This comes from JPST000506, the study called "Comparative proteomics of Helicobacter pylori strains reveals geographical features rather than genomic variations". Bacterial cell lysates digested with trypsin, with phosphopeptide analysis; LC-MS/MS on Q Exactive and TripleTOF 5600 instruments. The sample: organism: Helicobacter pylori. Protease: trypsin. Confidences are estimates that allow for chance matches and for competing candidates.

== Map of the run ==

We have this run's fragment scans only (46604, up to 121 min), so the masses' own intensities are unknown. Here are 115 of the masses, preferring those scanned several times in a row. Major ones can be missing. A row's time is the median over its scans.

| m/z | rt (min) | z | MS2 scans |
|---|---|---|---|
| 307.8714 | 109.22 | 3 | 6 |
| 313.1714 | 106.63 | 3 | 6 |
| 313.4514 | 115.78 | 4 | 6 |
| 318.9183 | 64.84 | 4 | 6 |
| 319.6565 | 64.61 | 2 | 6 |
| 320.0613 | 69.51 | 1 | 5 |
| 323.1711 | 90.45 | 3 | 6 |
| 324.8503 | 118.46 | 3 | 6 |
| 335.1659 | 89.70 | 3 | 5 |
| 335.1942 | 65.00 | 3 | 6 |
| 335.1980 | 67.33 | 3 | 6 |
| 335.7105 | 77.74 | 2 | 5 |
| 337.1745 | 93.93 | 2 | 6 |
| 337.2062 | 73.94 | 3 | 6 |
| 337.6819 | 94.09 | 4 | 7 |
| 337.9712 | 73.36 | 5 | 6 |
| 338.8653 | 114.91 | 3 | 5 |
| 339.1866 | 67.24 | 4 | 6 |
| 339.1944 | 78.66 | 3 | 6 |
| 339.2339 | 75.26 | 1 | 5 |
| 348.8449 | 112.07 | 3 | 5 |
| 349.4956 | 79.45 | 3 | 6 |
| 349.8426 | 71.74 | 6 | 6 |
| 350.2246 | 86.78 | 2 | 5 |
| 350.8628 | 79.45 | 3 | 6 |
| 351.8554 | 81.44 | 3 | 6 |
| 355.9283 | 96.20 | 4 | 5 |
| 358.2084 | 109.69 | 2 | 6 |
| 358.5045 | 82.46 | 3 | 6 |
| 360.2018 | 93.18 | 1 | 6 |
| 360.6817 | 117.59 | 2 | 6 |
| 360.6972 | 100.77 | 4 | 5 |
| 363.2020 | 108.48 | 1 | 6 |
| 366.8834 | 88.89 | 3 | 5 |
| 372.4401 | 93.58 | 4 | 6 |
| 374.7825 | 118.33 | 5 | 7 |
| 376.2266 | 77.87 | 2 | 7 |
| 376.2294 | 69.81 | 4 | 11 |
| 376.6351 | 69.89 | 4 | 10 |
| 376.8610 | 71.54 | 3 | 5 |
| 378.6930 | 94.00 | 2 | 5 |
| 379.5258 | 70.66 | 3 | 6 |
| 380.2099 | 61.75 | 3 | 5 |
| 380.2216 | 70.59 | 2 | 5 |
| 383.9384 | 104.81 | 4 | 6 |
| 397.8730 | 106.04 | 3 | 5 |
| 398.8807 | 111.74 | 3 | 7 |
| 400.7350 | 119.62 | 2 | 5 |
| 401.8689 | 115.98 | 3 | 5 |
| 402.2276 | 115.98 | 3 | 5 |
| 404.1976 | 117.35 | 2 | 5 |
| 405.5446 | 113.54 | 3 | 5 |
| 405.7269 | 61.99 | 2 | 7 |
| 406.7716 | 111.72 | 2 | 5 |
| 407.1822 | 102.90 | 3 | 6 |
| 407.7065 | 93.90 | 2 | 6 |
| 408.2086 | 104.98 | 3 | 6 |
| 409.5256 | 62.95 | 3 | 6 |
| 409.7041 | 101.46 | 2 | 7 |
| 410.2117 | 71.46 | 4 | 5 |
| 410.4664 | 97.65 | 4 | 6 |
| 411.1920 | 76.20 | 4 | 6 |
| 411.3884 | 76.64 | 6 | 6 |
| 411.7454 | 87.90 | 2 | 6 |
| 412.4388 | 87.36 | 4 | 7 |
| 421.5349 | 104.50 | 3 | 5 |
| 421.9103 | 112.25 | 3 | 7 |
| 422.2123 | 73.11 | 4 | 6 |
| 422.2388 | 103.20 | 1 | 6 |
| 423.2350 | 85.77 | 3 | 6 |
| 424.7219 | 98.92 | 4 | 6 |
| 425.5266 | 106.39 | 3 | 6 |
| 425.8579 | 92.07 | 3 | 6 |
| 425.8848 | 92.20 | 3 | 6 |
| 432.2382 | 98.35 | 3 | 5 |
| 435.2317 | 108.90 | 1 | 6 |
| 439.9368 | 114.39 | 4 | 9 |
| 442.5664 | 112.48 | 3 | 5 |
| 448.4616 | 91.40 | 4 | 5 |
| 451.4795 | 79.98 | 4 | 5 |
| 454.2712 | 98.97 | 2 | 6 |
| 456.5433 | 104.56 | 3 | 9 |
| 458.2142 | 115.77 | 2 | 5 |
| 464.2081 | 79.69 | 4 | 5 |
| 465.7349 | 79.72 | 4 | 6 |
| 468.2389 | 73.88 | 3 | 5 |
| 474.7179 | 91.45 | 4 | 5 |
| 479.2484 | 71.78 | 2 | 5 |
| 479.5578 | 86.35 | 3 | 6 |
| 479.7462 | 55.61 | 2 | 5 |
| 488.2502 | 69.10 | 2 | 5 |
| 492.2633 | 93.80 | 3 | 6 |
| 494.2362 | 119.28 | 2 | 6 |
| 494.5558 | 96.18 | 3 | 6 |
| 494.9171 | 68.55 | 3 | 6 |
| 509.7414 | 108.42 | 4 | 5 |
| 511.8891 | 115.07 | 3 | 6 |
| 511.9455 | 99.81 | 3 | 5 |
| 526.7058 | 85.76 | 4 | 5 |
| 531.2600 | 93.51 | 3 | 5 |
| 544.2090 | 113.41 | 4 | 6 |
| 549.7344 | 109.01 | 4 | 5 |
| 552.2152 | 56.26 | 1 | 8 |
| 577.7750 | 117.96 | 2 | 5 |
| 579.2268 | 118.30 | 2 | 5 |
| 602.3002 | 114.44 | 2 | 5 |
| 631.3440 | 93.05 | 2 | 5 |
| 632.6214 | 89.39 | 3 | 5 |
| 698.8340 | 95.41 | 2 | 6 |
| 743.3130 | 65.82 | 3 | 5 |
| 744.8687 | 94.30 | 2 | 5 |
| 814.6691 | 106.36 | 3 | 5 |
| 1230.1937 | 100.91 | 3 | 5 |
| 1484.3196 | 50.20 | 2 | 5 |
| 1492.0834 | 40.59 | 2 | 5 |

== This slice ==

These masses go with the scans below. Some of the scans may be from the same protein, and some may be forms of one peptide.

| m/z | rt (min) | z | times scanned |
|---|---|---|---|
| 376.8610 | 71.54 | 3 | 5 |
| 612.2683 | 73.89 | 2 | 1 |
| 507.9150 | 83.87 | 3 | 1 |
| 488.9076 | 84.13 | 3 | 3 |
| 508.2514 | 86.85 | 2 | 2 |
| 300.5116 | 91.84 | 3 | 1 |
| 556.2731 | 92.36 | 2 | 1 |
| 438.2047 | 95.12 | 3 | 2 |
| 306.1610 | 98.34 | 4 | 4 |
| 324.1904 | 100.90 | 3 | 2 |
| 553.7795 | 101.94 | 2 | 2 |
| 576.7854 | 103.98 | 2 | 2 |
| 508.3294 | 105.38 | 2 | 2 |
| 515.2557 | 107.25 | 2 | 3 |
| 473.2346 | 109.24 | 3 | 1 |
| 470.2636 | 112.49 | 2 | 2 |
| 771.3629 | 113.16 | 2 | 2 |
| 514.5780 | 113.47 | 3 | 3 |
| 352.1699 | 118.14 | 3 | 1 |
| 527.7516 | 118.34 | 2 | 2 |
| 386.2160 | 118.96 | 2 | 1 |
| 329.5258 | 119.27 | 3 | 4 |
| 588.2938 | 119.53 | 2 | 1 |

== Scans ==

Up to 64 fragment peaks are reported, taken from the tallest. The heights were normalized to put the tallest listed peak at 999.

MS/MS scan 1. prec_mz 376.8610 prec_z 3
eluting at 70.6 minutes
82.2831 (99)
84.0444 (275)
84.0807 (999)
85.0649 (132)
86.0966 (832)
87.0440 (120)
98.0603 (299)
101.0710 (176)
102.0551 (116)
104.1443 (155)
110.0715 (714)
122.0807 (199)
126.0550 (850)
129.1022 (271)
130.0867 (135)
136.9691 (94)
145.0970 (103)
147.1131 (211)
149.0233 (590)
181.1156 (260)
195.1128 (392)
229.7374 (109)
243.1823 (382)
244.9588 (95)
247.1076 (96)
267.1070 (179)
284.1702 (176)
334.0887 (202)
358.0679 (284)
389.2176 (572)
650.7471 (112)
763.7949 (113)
Labelled peaks: {"y_1 +K": 147.11, "y_2 +H": 284.17, "b_2 +PP": 195.11, "b_4 +PP": 389.22, "y_1-H2O": 129.10, "y_1-NH3": 130.09, "immonium E-H2O": 84.04, "immonium K-NH3": 84.08, "immonium E": 102.06, "immonium H": 110.07}
Assignment: PPPPPTEEHK (confidence 0.70)
Protein: Chemotaxis protein (HG562_00790, A0AAE7PHN8), if the peptide is right

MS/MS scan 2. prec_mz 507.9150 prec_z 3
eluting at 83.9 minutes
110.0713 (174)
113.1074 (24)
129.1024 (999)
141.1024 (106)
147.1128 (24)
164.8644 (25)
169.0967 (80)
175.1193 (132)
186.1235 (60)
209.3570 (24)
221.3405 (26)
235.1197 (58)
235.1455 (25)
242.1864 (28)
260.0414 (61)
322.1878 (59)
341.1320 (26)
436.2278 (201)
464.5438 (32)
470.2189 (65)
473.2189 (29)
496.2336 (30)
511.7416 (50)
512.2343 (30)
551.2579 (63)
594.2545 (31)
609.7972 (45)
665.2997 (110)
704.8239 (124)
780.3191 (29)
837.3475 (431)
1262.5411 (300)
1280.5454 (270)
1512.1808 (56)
Labelled peaks: {"y_1 +R": 175.12, "y_2 +F": 322.19, "y_3 +N": 436.23, "y_4 +D": 551.26, "y_5 +N": 665.30, "y_6 +D": 780.32, "y_7 +G": 837.35, "y_8(2+) +K(+57.02)": 511.74, "y_10 +EE": 1280.55, "y_11(2+) +K": 704.82, "y_11(3+)": 470.22, "b_2 +LK": 242.19, "y_10-H2O": 1262.54}
Assignment: LKEEK(+57.02)GDNDNFR (confidence 0.70)
Protein: Urease subunit beta (ureB, P69996), if the peptide is right

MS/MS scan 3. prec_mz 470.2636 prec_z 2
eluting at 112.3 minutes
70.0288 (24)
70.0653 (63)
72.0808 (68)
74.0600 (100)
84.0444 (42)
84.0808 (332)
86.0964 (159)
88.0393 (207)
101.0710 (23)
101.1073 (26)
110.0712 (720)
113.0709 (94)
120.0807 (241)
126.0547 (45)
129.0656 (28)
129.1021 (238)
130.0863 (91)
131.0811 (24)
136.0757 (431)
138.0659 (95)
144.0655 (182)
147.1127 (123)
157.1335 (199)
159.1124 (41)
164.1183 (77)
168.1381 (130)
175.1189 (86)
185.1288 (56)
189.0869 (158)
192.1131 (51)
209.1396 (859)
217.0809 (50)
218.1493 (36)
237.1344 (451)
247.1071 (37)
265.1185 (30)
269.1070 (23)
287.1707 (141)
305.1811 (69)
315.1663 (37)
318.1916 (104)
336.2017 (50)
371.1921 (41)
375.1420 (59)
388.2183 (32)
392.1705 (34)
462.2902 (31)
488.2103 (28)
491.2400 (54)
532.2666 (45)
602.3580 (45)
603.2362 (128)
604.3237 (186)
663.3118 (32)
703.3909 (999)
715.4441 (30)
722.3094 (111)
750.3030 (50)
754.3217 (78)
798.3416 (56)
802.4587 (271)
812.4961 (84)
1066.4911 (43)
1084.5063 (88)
Labelled peaks: {"y_1 +R": 175.12, "y_3 +C(+57.02)G": 392.17, "y_4 +V": 491.24, "y_5 +L": 604.32, "y_6 +V": 703.39, "y_7 +V": 802.46, "b_2 +HV": 237.13, "b_3 +V": 336.20, "y_3-NH3": 375.14, "b_3-H2O": 318.19, "a_2": 209.14, "immonium V": 72.08, "immonium L/I": 86.10, "immonium H": 110.07}
Assignment: HVVLVC(+57.02)GR (confidence 0.99)
Protein: tRNA (guanine-N(1)-)-methyltransferase (trmD, O25766)

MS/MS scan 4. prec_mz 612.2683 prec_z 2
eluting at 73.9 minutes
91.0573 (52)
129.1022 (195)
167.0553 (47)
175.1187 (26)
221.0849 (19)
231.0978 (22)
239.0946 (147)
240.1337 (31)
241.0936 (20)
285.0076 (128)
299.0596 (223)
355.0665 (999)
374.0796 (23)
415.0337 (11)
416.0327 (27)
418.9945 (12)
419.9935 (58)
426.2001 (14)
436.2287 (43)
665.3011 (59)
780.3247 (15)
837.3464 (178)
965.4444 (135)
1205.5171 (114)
Labelled peaks: {"y_1 +R": 175.12, "y_3 +NF": 436.23, "y_5 +ND": 665.30, "y_6 +D": 780.32, "y_7 +G": 837.35, "y_8 +K": 965.44, "b_4-H2O": 426.20, "a_2": 231.10}
Assignment: EEKGDNDNFR (confidence 0.99)
Protein: Urease subunit beta (ureB, P69996)

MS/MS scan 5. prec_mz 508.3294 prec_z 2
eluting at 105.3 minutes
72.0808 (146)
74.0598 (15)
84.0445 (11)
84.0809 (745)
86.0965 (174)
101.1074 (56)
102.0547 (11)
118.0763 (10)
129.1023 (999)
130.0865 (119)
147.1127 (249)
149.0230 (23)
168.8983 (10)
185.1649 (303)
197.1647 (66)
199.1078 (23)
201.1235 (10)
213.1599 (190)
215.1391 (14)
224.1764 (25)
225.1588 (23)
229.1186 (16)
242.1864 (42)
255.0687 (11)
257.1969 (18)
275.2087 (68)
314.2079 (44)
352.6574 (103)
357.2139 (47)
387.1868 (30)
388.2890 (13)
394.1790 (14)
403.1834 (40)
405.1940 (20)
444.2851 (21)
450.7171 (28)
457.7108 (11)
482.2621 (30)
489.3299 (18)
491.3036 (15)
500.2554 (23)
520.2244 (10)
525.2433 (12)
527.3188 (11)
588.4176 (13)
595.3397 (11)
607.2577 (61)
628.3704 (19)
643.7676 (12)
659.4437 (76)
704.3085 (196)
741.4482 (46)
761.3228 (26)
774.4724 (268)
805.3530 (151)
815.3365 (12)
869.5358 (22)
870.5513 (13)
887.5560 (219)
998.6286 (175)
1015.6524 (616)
Labelled peaks: {"y_1 +K": 147.11, "y_2 +K": 275.21, "y_3 +L": 388.29, "y_4 +T": 489.33, "y_5 +V": 588.42, "y_6 +A": 659.44, "y_7 +D": 774.47, "y_8 +L": 887.56, "y_8(2+)": 444.29, "b_2 +KL": 242.19, "b_3 +D": 357.21, "b_5 +AV": 527.32, "b_6 +T": 628.37, "b_7 +L": 741.45, "b_8 +K": 869.54, "y_1-H2O": 129.10, "y_1-NH3": 130.09, "y_2-H2O": 257.20, "b_2-H2O": 224.18, "b_2-NH3": 225.16, "a_1": 101.11, "precursor": 1015.65, "internal DAVT": 387.19, "immonium V": 72.08, "immonium T": 74.06, "immonium K-NH3": 84.08, "immonium L/I": 86.10}
Assignment: KLDAVTLKK (confidence 0.99)
Protein: Sodium:calcium antiporter (HGK51_00605, A0ABD7CBC3)
Looks chimeric with: VLTPSDEEK/2 at m/z 509.26, with b_2 213.16, b_3 314.21, y_4 520.22, y_5 607.26, y_6 704.31, y_7 805.35

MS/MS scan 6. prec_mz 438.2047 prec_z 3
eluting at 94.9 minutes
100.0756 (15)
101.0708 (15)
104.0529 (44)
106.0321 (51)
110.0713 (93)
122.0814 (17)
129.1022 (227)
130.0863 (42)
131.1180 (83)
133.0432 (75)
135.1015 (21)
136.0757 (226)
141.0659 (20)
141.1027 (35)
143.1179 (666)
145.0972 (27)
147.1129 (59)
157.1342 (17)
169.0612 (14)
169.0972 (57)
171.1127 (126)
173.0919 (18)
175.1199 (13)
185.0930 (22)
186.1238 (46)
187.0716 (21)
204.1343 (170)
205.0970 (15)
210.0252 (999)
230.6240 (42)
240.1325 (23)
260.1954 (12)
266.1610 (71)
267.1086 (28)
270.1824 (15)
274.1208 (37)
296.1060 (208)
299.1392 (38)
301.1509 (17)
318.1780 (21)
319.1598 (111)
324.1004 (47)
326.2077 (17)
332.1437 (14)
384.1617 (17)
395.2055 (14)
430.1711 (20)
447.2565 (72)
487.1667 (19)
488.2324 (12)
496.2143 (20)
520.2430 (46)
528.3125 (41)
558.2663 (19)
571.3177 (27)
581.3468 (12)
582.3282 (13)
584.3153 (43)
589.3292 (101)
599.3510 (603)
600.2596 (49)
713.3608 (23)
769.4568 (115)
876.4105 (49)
Labelled peaks: {"y_1 +K": 147.11, "y_2 +G": 204.13, "y_3 +D": 319.16, "y_4 +K": 447.26, "y_5 +H": 584.32, "y_6 +E": 713.36, "y_7 +Y": 876.41, "y_8(2+) +Y": 520.24, "b_2 +IC(+57.02)": 274.12, "b_4 +YY": 600.26, "y_1-H2O": 129.10, "y_1-NH3": 130.09, "y_2-H2O": 186.12, "y_3-H2O": 301.15, "immonium H": 110.07, "immonium C(cam)": 133.04, "immonium Y": 136.08}
Assignment: IC(+57.02)YYEHKDGK (confidence 0.99)
Protein: Sodium:calcium antiporter (HGK51_00605, A0ABD7CBC3) (or a close relative)

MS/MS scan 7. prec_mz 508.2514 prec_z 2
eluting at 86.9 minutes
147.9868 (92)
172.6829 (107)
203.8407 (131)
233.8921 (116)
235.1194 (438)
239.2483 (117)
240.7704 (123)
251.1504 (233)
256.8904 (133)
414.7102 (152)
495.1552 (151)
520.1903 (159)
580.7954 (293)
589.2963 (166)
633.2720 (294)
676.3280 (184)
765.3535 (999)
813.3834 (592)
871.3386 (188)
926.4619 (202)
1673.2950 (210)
Labelled peaks: {"y_6": 765.35, "b_2 +IH": 251.15}
Assignment: IHPNDTYR (confidence 0.60)
Protein: tRNA dimethylallyltransferase (miaA, O25961), if the peptide is right

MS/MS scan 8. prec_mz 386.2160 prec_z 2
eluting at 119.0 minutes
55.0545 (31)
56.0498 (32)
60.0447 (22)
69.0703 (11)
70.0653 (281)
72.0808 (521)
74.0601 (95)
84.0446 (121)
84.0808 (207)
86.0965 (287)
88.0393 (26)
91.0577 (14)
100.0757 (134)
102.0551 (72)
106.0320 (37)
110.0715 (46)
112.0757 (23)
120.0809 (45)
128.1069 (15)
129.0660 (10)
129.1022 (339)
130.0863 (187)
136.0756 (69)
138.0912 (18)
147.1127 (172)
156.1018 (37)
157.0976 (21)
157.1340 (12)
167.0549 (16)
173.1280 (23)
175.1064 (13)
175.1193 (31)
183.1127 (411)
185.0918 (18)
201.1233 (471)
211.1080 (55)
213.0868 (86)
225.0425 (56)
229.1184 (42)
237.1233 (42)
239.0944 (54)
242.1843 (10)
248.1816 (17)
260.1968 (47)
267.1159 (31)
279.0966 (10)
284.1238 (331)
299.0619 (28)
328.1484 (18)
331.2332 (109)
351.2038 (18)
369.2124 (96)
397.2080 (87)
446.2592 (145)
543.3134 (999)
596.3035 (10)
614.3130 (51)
Labelled peaks: {"y_1 +K": 147.11, "y_2 +I": 260.20, "y_3 +A": 331.23, "y_4 +D": 446.26, "y_5 +P": 543.31, "b_2 +EV": 229.12, "y_1-H2O": 129.10, "y_1-NH3": 130.09, "y_2-H2O": 242.18, "b_2-H2O": 211.11, "a_1": 102.06, "a_2": 201.12, "internal PD-CO": 185.09, "internal PD": 213.09, "internal PDA": 284.12, "internal PDAI": 397.21, "immonium P": 70.07, "immonium V": 72.08, "immonium E-H2O": 84.04, "immonium K-NH3": 84.08, "immonium L/I": 86.10, "immonium D": 88.04}
Assignment: EVPDAIK (confidence 0.98)
Protein: Small ribosomal subunit protein uS5 (rpsE, P66572)

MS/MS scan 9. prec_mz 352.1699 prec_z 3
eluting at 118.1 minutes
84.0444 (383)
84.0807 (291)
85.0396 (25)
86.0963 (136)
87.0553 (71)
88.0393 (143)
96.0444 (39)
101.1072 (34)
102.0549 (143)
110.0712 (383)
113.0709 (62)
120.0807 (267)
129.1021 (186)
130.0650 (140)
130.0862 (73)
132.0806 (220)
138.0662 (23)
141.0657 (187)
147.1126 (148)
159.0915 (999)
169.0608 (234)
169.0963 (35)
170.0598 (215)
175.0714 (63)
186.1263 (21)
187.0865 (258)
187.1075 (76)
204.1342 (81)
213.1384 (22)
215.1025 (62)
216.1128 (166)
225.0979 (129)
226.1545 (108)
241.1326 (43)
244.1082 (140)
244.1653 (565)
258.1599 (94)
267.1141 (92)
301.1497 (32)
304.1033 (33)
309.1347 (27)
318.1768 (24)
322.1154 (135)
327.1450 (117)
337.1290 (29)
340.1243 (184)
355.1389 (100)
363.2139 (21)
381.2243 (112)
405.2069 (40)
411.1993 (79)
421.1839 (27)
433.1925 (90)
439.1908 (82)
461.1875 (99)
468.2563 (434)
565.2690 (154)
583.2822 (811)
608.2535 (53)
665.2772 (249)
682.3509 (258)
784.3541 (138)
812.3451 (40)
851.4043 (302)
Labelled peaks: {"y_1 +K": 147.11, "y_2 +P": 244.17, "y_3 +H": 381.22, "y_4 +S": 468.26, "y_5 +D": 583.28, "y_6 +V": 682.35, "y_1-H2O": 129.10, "y_1-NH3": 130.09, "y_2-H2O": 226.15, "y_3-H2O": 363.21, "y_5-H2O": 565.27, "y_7-NH3": 851.40, "b_2-H2O": 169.06, "b_3-H2O": 355.14, "a_1": 102.05, "internal VD-CO": 187.11, "internal VD": 215.10, "internal GW-CO": 216.11, "internal SH": 225.10, "internal GW": 244.11, "internal DSH-H2O": 322.12, "internal DSH": 340.12, "internal VDSH": 439.19, "immonium E-H2O": 84.04, "immonium K-NH3": 84.08, "immonium D": 88.04, "immonium K": 101.11, "immonium H": 110.07, "immonium W": 159.09}
Assignment: EGWVDSHPK (confidence 0.99)
Protein: M3 family oligoendopeptidase (F7218_01730, A0A7K1NZH6)
Looks chimeric with: HEGHFGFNASNGK/4 at m/z 351.16, with y_2 204.13, y_3 318.18, y_4 405.21, b_4 461.19, b_5 608.25, b_6 665.28, b_7 812.35

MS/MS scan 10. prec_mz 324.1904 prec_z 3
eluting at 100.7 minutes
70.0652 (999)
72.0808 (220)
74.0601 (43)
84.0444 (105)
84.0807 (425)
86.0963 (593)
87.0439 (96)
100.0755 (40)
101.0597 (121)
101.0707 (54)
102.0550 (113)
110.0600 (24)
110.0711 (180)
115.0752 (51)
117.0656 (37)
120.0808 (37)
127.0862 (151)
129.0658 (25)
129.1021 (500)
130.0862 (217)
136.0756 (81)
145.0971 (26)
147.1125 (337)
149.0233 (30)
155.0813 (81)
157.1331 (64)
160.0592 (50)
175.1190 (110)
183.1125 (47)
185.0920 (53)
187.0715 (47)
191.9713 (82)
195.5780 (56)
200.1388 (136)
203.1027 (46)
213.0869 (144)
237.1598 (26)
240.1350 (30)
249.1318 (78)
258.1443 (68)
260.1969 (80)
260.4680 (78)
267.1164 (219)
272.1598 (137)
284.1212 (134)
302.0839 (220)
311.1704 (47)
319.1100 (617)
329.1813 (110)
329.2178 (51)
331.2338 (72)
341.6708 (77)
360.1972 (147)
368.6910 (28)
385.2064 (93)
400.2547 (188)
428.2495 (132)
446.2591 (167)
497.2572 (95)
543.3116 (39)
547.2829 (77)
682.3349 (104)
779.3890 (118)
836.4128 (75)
Against scan 8, this peptide measures about 199.13 Da heavier. Shared peaks include that scan's y_1, y_2, y_3, y_4 and y_5. Shifted by that mass: scan 8's b_2 to 428.25 (b_4 here).
Labelled peaks: {"y_1 +K": 147.11, "y_1(2+)": 74.06, "y_2 +I": 260.20, "y_3 +A": 331.23, "y_4 +D": 446.26, "y_5 +P": 543.31, "y_5(2+)": 272.16, "b_2 +AK": 200.14, "b_3 +E": 329.18, "b_4 +V": 428.25, "y_1-H2O": 129.10, "y_1-NH3": 130.09, "b_2-NH3": 183.11, "b_3-H2O": 311.17, "a_4": 400.25, "internal PDA": 284.12, "immonium P": 70.07, "immonium V": 72.08, "immonium E-H2O": 84.04, "immonium K-NH3": 84.08, "immonium L/I": 86.10, "immonium E": 102.06}
Assignment: AKEVPDAIK (confidence 0.99)
Protein: Small ribosomal subunit protein uS5 (rpsE, P66572)

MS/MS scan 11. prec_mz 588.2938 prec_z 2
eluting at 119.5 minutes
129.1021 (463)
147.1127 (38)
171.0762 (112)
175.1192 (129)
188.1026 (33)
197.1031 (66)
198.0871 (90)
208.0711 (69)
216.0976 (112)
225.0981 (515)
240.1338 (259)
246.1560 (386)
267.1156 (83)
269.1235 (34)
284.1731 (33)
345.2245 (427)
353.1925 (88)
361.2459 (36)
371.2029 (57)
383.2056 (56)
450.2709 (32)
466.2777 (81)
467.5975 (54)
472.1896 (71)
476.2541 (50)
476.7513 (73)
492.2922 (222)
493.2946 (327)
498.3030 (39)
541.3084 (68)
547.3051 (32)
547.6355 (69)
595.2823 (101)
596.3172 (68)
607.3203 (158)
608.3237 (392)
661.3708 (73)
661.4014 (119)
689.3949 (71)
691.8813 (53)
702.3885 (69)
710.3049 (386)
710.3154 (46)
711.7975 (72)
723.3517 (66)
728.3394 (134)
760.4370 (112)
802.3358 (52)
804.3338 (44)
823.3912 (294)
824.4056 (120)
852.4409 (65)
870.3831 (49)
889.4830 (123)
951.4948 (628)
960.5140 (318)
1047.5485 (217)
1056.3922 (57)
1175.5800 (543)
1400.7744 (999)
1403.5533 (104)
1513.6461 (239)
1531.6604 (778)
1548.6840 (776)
Labelled peaks: {"y_1 +R": 175.12, "y_2 +A": 246.16, "y_5 +FSD": 595.28, "y_6 +D": 710.32, "y_7 +I": 823.39, "y_8 +K": 951.49, "y_8(2+)": 476.25, "b_2 +SH": 225.10, "b_3 +K": 353.19, "b_4 +I": 466.28, "a_2": 197.10, "precursor": 1175.58}
Assignment: SHKIDFSDAR (confidence 0.99)
Protein: Translation initiation factor IF-2 (infB, P55972)

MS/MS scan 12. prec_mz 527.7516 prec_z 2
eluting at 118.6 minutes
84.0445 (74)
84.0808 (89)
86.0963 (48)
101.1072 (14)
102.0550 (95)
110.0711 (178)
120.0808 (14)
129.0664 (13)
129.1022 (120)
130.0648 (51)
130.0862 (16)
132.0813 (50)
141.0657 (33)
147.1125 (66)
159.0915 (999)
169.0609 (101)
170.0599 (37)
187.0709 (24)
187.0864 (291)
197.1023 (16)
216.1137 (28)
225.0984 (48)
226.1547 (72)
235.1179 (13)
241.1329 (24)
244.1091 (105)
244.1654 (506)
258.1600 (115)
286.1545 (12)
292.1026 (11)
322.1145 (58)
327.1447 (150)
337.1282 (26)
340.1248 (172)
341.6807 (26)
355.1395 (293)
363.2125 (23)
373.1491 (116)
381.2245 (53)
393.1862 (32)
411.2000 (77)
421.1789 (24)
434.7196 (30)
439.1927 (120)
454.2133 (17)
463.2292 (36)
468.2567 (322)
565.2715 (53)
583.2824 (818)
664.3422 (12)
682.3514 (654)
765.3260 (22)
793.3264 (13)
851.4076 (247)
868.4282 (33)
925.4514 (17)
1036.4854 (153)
The same neutral mass as scan 9, in a different charge state and at about the same time. Recurring here: that scan's y_1, y_2, y_3, y_4, y_5 and y_6.
Labelled peaks: {"y_1 +K": 147.11, "y_2 +P": 244.17, "y_3 +H": 381.22, "y_4 +S": 468.26, "y_5 +D": 583.28, "y_6 +V": 682.35, "y_6(2+)": 341.68, "y_7 +W": 868.43, "y_7(2+)": 434.72, "y_8 +G": 925.45, "y_8(2+)": 463.23, "b_2 +EG": 187.07, "b_3 +W": 373.15, "y_1-H2O": 129.10, "y_1-NH3": 130.09, "y_2-H2O": 226.15, "y_3-H2O": 363.21, "y_5-H2O": 565.27, "y_6-H2O": 664.34, "y_7-NH3": 851.41, "b_2-H2O": 169.06, "b_3-H2O": 355.14, "b_7-H2O": 793.33, "a_1": 102.06, "internal SH-CO": 197.10, "internal GW-CO": 216.11, "internal SH": 225.10, "internal HP": 235.12, "internal GW": 244.11, "internal WV-CO": 258.16, "internal WV": 286.15, "internal DSH-H2O": 322.11, "internal DSH": 340.12, "internal VDSH": 439.19, "immonium E-H2O": 84.04, "immonium K-NH3": 84.08, "immonium K": 101.11, "immonium H": 110.07, "immonium W": 159.09}
Assignment: EGWVDSHPK (confidence 0.99)
Protein: M3 family oligoendopeptidase (F7218_01730, A0A7K1NZH6)

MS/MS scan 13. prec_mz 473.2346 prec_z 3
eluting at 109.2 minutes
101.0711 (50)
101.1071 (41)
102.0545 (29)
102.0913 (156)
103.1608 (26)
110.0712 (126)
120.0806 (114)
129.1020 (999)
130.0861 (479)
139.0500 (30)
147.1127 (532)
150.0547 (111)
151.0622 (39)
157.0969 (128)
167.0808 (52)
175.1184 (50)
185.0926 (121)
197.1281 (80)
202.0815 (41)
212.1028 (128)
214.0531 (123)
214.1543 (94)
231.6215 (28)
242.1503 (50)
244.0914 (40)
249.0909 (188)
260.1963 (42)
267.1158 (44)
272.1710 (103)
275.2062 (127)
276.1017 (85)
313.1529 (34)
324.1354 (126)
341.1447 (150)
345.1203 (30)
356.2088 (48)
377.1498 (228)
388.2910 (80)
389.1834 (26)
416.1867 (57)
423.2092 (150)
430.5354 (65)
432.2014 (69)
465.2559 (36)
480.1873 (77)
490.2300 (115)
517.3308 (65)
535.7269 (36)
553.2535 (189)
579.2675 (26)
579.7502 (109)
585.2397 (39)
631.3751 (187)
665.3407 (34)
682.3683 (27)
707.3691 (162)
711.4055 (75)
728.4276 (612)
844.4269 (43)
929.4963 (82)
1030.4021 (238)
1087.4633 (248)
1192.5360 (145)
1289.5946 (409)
Labelled peaks: {"y_1 +K": 147.11, "y_2 +I": 260.20, "y_6": 707.37, "y_7 +H": 844.43, "y_9(2+) +C(+57.02)T": 553.25, "y_10 +S": 1192.54, "y_11 +P": 1289.59, "y_11(3+)": 430.54, "b_3(2+) +KPS": 157.10, "b_9": 1087.46, "b_10(2+) +A": 579.75, "y_1-H2O": 129.10, "y_1-NH3": 130.09, "b_9-NH3(2+)": 535.73, "a_1": 101.11, "internal PSC(+57.02)": 345.12, "immonium H": 110.07, "immonium F": 120.08}
Assignment: KPSC(+57.02)THFDNAIK (confidence 0.99)
Protein: Heme chaperone HemW (EC574_04470, A0A438ZIF0)

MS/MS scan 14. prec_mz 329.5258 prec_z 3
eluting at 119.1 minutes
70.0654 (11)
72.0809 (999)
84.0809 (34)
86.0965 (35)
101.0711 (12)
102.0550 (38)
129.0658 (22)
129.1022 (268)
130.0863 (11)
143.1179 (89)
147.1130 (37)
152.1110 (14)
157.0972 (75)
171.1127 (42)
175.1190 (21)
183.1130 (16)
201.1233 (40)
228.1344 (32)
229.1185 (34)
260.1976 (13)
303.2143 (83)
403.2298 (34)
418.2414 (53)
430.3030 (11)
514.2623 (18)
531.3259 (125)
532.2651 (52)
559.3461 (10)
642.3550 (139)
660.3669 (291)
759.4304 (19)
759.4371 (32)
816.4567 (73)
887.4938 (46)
Labelled peaks: {"y_1 +K": 147.11, "y_2 +R": 303.21, "y_2(2+)": 152.11, "y_3 +D": 418.24, "y_4 +L": 531.33, "y_5 +E": 660.37, "y_6 +V": 759.44, "y_7 +G": 816.46, "y_8 +A": 887.49, "b_2 +VA": 171.11, "b_3 +G": 228.13, "y_1-H2O": 129.10, "y_1-NH3": 130.09, "y_5-H2O": 642.36, "a_2": 143.12, "internal AG-CO": 101.07, "internal AG": 129.07, "internal GV": 157.10, "internal VE-CO": 201.12, "internal VE": 229.12, "internal ELDR": 514.26, "immonium V": 72.08, "immonium K-NH3": 84.08, "immonium L/I": 86.10, "immonium E": 102.06}
Assignment: VAGVELDRK (confidence 0.99)
Protein: Large ribosomal subunit protein bL20 (rplT, A0A0L0Q7E5)

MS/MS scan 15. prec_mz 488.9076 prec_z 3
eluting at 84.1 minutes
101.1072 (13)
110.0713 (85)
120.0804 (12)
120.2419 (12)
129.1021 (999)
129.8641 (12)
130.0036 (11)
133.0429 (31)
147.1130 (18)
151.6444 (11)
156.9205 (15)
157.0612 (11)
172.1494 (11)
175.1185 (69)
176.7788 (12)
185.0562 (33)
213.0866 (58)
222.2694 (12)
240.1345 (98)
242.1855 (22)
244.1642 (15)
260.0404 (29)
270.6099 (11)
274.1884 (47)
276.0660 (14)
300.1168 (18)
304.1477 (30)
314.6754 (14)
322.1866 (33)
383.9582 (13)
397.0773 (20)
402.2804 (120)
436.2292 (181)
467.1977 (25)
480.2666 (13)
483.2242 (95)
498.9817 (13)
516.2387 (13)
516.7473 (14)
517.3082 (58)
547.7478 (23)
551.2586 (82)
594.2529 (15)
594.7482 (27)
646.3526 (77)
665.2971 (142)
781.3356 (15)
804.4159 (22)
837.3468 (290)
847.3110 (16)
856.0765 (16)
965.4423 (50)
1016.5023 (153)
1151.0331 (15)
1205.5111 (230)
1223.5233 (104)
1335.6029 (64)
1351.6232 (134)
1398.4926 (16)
Relative to scan 4, this peptide measures about 241.18 Da heavier. Recurring here: that scan's y_1, y_3, y_5, y_7 and y_8.
Labelled peaks: {"y_1 +R": 175.12, "y_2 +F": 322.19, "y_3 +N": 436.23, "y_4 +D": 551.26, "y_5 +N": 665.30, "y_7 +GD": 837.35, "y_8 +K": 965.44, "y_8(2+)": 483.22, "y_9(2+) +E": 547.75, "y_10 +E": 1223.52, "y_11 +K": 1351.62, "b_2 +LK": 242.19, "y_10-H2O": 1205.51, "immonium K": 101.11, "immonium F": 120.08}
Assignment: LKEEKGDNDNFR (confidence 0.99)
Protein: Urease subunit beta (ureB, P69996)

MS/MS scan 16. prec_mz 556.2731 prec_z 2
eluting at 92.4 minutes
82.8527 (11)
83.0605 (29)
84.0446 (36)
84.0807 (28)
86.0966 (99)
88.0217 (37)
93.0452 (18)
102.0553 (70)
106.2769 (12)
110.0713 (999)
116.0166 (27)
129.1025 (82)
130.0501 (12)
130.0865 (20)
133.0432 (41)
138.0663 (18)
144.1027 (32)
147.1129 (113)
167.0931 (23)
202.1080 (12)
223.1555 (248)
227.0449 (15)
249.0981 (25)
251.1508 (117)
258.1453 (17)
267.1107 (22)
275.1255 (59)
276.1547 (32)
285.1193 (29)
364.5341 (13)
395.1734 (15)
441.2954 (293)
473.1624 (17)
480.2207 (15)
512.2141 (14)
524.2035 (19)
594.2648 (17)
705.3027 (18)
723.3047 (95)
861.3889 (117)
Labelled peaks: {"y_1 +K": 147.11, "y_2 +E": 276.15, "y_7": 861.39, "b_2 +HI": 251.15, "b_4 +ND": 480.22, "b_5 +N": 594.26, "b_6 +E": 723.30, "y_1-H2O": 129.10, "y_1-NH3": 130.09, "y_2-H2O": 258.15, "b_6-H2O": 705.30, "a_2": 223.16, "internal NDNE": 473.16, "immonium E-H2O": 84.04, "immonium K-NH3": 84.08, "immonium L/I": 86.10, "immonium E": 102.06, "immonium H": 110.07}
Assignment: HINDNELEK (confidence 0.99)
Protein: Uncharacterized protein (A0A6F8EKX7)

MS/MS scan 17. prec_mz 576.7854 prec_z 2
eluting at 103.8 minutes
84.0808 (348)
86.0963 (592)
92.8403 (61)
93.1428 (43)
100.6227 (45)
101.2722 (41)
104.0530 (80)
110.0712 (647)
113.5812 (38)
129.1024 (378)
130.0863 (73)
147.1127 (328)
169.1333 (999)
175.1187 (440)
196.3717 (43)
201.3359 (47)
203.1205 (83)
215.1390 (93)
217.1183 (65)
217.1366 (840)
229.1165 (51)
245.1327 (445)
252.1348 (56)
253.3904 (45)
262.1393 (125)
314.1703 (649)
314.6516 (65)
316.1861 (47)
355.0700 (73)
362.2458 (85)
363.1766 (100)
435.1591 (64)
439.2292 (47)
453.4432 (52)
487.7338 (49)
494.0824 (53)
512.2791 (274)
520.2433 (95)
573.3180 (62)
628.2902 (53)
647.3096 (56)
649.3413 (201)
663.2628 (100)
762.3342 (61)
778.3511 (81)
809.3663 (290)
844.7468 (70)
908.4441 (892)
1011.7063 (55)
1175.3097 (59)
Labelled peaks: {"y_1 +K": 147.11, "y_2 +D": 262.14, "y_4 +HL": 512.28, "y_5 +H": 649.34, "y_6 +C(+57.02)": 809.37, "y_7 +V": 908.44, "y_8(2+) +M": 520.24, "b_2 +LM": 245.13, "b_6": 778.35, "y_1-H2O": 129.10, "y_1-NH3": 130.09, "a_2": 217.14, "internal LD": 229.12, "internal C(+57.02)HH": 435.16, "immonium K-NH3": 84.08, "immonium L/I": 86.10, "immonium M": 104.05, "immonium H": 110.07}
Assignment: LMVC(+57.02)HHLDK (confidence 0.99)
Protein: Urease subunit beta (ureB, P69996)

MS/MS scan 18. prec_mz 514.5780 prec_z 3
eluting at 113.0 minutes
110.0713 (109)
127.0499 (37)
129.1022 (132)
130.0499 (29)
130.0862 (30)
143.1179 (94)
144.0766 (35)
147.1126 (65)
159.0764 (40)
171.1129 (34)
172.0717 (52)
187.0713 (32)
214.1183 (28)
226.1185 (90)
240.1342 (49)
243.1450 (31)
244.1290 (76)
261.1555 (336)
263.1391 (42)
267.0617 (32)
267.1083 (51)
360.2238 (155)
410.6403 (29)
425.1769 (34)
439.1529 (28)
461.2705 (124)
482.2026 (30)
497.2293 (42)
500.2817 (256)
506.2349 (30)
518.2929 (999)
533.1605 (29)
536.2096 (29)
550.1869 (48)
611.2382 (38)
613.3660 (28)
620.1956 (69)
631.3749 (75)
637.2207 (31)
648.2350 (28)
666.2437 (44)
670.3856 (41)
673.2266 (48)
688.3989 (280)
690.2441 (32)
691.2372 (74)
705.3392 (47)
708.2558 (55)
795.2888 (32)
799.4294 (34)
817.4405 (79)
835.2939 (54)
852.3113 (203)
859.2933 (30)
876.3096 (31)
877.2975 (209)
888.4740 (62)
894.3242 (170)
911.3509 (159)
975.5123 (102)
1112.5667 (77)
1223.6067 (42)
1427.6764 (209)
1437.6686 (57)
Labelled peaks: {"y_1 +K": 147.11, "y_2 +N": 261.16, "y_3 +V": 360.22, "y_4 +T": 461.27, "y_5 +G": 518.29, "y_6 +L": 631.37, "y_7 +G": 688.40, "y_8 +E": 817.44, "y_9 +A": 888.47, "y_10 +S": 975.51, "y_11 +H": 1112.57, "y_14 +GEE": 1427.68, "b_2 +NG": 172.07, "b_9": 911.35, "y_1-H2O": 129.10, "y_1-NH3": 130.09, "y_2-H2O": 243.15, "y_2-NH3": 244.13, "y_5-H2O": 500.28, "y_6-H2O": 613.37, "y_7-H2O": 670.39, "y_8-H2O": 799.43, "y_12-H2O": 1223.61, "y_14-H2O(2+)": 705.34, "b_5-NH3": 550.19, "b_6-NH3": 637.22, "b_7-NH3": 708.26, "b_9-NH3": 894.32, "a_2": 144.08, "internal GL-CO": 143.12, "internal SA": 159.08, "internal GL": 171.11, "internal GE": 187.07, "internal VN": 214.12, "internal EH": 267.11, "internal EHSA": 425.18, "immonium H": 110.07}
Assignment: NGEEHSAEGLGTVNK (confidence 0.99)
Protein: a variant or close relative of Hemolysin (F7218_05725, A0A1Q2RUL0)

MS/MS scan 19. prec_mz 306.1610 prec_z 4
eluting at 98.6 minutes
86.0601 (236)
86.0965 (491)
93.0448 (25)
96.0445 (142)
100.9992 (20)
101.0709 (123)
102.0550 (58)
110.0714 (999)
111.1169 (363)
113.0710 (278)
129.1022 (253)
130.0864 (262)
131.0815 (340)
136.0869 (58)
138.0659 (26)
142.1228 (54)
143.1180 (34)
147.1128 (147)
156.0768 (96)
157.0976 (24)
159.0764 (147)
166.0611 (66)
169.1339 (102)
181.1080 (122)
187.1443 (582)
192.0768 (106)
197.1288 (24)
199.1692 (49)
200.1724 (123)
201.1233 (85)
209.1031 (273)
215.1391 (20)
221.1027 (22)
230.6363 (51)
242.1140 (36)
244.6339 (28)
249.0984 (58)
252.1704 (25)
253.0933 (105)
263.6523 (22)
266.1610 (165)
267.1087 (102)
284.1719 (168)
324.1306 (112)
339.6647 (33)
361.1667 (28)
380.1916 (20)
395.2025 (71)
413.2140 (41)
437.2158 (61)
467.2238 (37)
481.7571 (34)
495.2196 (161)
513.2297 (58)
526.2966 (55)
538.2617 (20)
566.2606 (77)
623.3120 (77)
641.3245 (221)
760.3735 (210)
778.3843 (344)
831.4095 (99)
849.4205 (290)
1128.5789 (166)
Labelled peaks: {"y_1 +K": 147.11, "y_2 +H": 284.17, "y_3 +E": 413.21, "y_4 +I": 526.30, "y_4(2+)": 263.65, "y_5 +D": 641.32, "y_6 +H": 778.38, "y_7 +A": 849.42, "y_8(2+) +I": 481.76, "b_2 +GT": 159.08, "b_10(2+)": 538.26, "y_1-H2O": 129.10, "y_1-NH3": 130.09, "y_2-H2O": 266.16, "y_3-H2O": 395.20, "y_5-H2O": 623.31, "y_6-H2O": 760.37, "y_7-H2O": 831.41, "b_3-H2O": 242.11, "b_7-H2O(2+)": 339.66, "a_2": 131.08, "internal AH-CO": 181.11, "internal TI-CO": 187.14, "internal TI-H2O": 197.13, "internal AH": 209.10, "internal TI": 215.14, "internal EH-H2O": 249.10, "internal HD": 253.09, "internal EH": 267.11, "internal AHD": 324.13, "internal IEH": 380.19, "internal IAHD": 437.22, "internal HDIE": 495.22, "immonium L/I": 86.10, "immonium E": 102.06, "immonium H": 110.07}
Assignment: GTTIAHDIEHK (confidence 0.99)
Protein: Small ribosomal subunit protein uS5 (rpsE, P66572)

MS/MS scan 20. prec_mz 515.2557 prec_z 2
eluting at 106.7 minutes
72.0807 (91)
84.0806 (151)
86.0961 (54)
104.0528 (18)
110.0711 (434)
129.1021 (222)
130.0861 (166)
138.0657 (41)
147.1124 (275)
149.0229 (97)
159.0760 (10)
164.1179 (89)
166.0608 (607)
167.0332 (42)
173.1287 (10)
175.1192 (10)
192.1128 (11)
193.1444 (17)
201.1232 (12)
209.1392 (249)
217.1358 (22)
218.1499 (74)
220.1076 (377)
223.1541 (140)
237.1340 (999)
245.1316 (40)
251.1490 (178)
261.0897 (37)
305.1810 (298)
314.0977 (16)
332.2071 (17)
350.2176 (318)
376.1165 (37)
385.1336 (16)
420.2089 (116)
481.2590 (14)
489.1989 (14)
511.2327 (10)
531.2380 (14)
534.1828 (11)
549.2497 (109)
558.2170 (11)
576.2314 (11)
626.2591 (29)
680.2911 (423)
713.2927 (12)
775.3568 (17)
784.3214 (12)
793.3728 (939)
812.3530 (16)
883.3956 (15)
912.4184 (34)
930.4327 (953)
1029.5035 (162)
Labelled peaks: {"y_1 +K": 147.11, "y_2 +A": 218.15, "y_3 +S": 305.18, "y_4 +D": 420.21, "y_5 +E": 549.25, "y_6 +M": 680.29, "y_7 +L": 793.37, "y_8 +H": 930.43, "b_2 +VH": 237.13, "b_3 +L": 350.22, "b_4 +M": 481.26, "b_7 +EDS": 812.35, "b_8 +A": 883.40, "y_1-H2O": 129.10, "y_1-NH3": 130.09, "y_2-NH3": 201.12, "y_5-H2O": 531.24, "y_7-H2O": 775.36, "y_8-H2O": 912.42, "b_3-H2O": 332.21, "a_2": 209.14, "precursor": 1029.50, "internal SA": 159.08, "internal LM-CO": 217.14, "internal HL-CO": 223.15, "internal LM": 245.13, "internal HL": 251.15, "internal ME": 261.09, "internal MED": 376.12, "internal LMED": 489.20, "internal HLME": 511.23, "immonium V": 72.08, "immonium K-NH3": 84.08, "immonium L/I": 86.10, "immonium M": 104.05, "immonium H": 110.07}
Assignment: VHLMEDSAK (confidence 0.99)
Protein: Hemolysin (F7218_05725, A0A1Q2RUL0)

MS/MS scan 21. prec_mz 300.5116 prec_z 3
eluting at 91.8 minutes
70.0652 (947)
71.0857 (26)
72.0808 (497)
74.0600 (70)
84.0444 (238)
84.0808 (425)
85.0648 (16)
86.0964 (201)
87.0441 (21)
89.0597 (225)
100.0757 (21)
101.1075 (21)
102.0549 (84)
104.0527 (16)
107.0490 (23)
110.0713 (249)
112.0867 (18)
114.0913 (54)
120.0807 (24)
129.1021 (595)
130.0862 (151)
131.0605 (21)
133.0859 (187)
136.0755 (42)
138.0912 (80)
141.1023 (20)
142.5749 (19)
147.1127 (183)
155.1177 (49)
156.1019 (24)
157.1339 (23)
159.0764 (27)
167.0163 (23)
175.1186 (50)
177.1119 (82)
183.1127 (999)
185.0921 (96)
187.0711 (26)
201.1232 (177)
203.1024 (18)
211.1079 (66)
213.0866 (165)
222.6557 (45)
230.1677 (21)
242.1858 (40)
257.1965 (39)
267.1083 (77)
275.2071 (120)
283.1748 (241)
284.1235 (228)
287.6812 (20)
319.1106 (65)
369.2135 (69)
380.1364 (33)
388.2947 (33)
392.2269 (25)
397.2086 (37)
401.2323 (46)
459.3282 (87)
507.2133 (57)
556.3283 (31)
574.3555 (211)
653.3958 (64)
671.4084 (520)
Relative to scan 8, this peptide measures about 128.10 Da heavier. The peaks in common include that scan's y_1. Moved by the same mass: that scan's y_2 to 388.29 (y_3 here), y_3 to 459.33 (y_4 here), y_4 to 574.36 (y_5 here), y_5 to 671.41 (y_6 here).
Labelled peaks: {"y_1 +K": 147.11, "y_1(2+)": 74.06, "y_2 +K": 275.21, "y_3 +I": 388.29, "y_4 +A": 459.33, "y_4(2+)": 230.17, "y_5 +D": 574.36, "y_5(2+)": 287.68, "y_6 +P": 671.41, "y_1-H2O": 129.10, "y_1-NH3": 130.09, "y_2-H2O": 257.20, "y_6-H2O": 653.40, "b_2-H2O": 211.11, "a_1": 102.05, "a_2": 201.12, "internal DA-CO": 159.08, "internal PD-CO": 185.09, "internal DA": 187.07, "internal PD": 213.09, "internal IK": 242.19, "internal PDA": 284.12, "internal PDAI": 397.21, "immonium P": 70.07, "immonium V": 72.08, "immonium E-H2O": 84.04, "immonium K-NH3": 84.08, "immonium L/I": 86.10, "immonium K": 101.11}
Assignment: EVPDAIKK (confidence 0.99)
Protein: Small ribosomal subunit protein uS5 (rpsE, P66572)

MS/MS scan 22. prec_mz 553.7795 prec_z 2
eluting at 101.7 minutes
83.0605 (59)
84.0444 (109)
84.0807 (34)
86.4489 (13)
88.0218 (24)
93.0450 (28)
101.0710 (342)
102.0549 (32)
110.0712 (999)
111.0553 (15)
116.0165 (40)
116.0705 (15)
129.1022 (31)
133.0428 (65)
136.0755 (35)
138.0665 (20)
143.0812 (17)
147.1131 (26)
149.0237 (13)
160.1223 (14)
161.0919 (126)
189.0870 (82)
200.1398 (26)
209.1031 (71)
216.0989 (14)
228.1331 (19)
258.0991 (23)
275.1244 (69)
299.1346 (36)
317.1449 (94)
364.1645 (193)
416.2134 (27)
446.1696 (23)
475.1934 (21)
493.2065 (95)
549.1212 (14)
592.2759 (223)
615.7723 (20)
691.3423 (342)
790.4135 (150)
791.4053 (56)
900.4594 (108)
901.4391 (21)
Labelled peaks: {"y_1 +K": 147.11, "y_3 +GC(+57.02)": 364.16, "y_4 +E": 493.21, "y_5 +V": 592.28, "y_6 +V": 691.34, "y_7 +V": 790.41, "b_2 +TS": 189.09, "b_3 +Q": 317.14, "b_4 +V": 416.21, "y_1-H2O": 129.10, "y_4-H2O": 475.19, "y_8-H2O": 900.46, "y_8-NH3": 901.44, "b_3-H2O": 299.13, "a_2": 161.09, "internal QV-CO": 200.14, "internal SQ": 216.10, "internal QV": 228.13, "internal VEGC(+57.02)": 446.17, "immonium E-H2O": 84.04, "immonium K-NH3": 84.08, "immonium Q": 101.07, "immonium E": 102.05, "immonium C(cam)": 133.04}
Assignment: TSQVVVEGC(+57.02)K (confidence 0.99)
Protein: Large ribosomal subunit protein uL24 (rplX, P56049)

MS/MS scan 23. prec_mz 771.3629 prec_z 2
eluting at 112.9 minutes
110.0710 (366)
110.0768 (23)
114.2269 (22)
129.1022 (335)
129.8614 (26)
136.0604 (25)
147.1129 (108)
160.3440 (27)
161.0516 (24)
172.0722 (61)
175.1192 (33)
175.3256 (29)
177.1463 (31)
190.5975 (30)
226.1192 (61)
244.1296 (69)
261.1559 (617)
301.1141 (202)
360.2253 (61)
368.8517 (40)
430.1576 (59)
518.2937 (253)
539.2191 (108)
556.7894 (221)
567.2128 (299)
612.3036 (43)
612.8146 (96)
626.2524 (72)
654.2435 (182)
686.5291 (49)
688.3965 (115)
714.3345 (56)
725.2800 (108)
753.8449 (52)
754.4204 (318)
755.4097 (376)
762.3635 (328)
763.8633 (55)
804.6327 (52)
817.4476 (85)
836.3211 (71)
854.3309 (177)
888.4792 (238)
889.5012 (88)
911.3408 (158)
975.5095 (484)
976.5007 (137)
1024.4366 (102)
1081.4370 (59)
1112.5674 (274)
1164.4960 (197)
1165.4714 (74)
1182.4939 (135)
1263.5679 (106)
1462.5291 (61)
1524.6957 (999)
The same neutral mass as scan 18, in a different charge state and at about the same time. Shared peaks include scan 18's y_2, y_3, y_5, y_7, y_8, y_9, y_10 and y_11.
Labelled peaks: {"y_1 +K": 147.11, "y_2 +N": 261.16, "y_3 +V": 360.23, "y_5 +GT": 518.29, "y_7 +GL": 688.40, "y_8 +E": 817.45, "y_9 +A": 888.48, "y_10 +S": 975.51, "y_11 +H": 1112.57, "y_11(2+)": 556.79, "y_14(2+) +GEE": 714.33, "b_2 +NG": 172.07, "b_3 +E": 301.11, "b_4 +E": 430.16, "b_5 +H": 567.21, "b_6 +S": 654.24, "b_7 +A": 725.28, "b_8 +E": 854.33, "b_9 +G": 911.34, "b_10 +L": 1024.44, "b_11 +G": 1081.44, "b_12 +T": 1182.49, "y_1-H2O": 129.10, "y_2-NH3": 244.13, "y_12-H2O(2+)": 612.30, "b_8-H2O": 836.32, "b_12-H2O": 1164.50, "b_12-NH3": 1165.47, "b_13-H2O": 1263.57, "a_5": 539.22, "a_6": 626.25, "precursor-H2O(2+)": 762.36, "immonium H": 110.07}
Assignment: NGEEHSAEGLGTVNK (confidence 0.99)
Protein: a variant or close relative of Hemolysin (F7218_05725, A0A1Q2RUL0)

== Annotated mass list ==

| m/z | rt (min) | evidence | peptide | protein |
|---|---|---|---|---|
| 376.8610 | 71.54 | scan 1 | PPPPPTEEHK (uncertain) | Chemotaxis protein (A0AAE7PHN8), if the peptide is right |
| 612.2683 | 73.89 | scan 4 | EEKGDNDNFR | ureB |
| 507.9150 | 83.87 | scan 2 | LKEEK(+57.02)GDNDNFR (uncertain) | ureB, if the peptide is right |
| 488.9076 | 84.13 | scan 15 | LKEEKGDNDNFR | ureB |
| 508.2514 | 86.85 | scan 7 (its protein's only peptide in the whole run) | IHPNDTYR (uncertain) | miaA, if the peptide is right (rests on one peptide) |
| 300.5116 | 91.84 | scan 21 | EVPDAIKK | rpsE |
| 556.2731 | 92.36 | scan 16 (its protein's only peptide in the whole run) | HINDNELEK | Uncharacterized protein (A0A6F8EKX7) (rests on one peptide) |
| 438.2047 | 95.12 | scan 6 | IC(+57.02)YYEHKDGK | Sodium:calcium antiporter (A0ABD7CBC3) (or a close relative) |
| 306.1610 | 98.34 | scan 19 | GTTIAHDIEHK | rpsE |
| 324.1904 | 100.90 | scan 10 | AKEVPDAIK | rpsE |
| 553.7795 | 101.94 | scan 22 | TSQVVVEGC(+57.02)K | rplX |
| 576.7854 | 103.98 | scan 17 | LMVC(+57.02)HHLDK | ureB |
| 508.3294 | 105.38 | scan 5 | KLDAVTLKK | Sodium:calcium antiporter (A0ABD7CBC3) |
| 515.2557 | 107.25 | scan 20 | VHLMEDSAK | Hemolysin (A0A1Q2RUL0) |
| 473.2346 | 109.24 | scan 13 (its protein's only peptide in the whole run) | KPSC(+57.02)THFDNAIK | Heme chaperone HemW (A0A438ZIF0) (rests on one peptide) |
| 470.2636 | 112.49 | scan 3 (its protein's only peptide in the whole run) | HVVLVC(+57.02)GR | trmD (rests on one peptide) |
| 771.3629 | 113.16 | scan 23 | NGEEHSAEGLGTVNK | a variant or close relative of Hemolysin (A0A1Q2RUL0) |
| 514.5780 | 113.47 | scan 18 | NGEEHSAEGLGTVNK | a variant or close relative of Hemolysin (A0A1Q2RUL0) |
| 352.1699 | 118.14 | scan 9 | EGWVDSHPK | M3 family oligoendopeptidase (A0A7K1NZH6) |
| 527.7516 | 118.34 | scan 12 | EGWVDSHPK | M3 family oligoendopeptidase (A0A7K1NZH6) |
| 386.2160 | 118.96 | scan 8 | EVPDAIK | rpsE |
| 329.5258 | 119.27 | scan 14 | VAGVELDRK | rplT |
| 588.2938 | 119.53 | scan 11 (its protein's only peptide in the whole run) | SHKIDFSDAR | infB (rests on one peptide) |

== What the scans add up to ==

- Scans 4, 15 and 17: 3 peptides of Urease subunit beta (ureB, P69996). These scans cover residues 318-326 and 390-401 of its 569 residues. Scan 2 may belong here too.
- Scans 5 and 6: 2 peptides of Sodium:calcium antiporter (HGK51_00605, A0ABD7CBC3). These scans cover residues 96-105 and 174-182 of its 289 residues. 1 of the peptides could also come from a close relative.
- Scans 8, 10, 19 and 21: 4 peptides of Small ribosomal subunit protein uS5 (rpsE, P66572). These scans cover residues 51-60 and 76-86 of its 147 residues.
- Scans 18, 20 and 23: 2 peptides of Hemolysin (F7218_05725, A0A1Q2RUL0) or of its close relatives.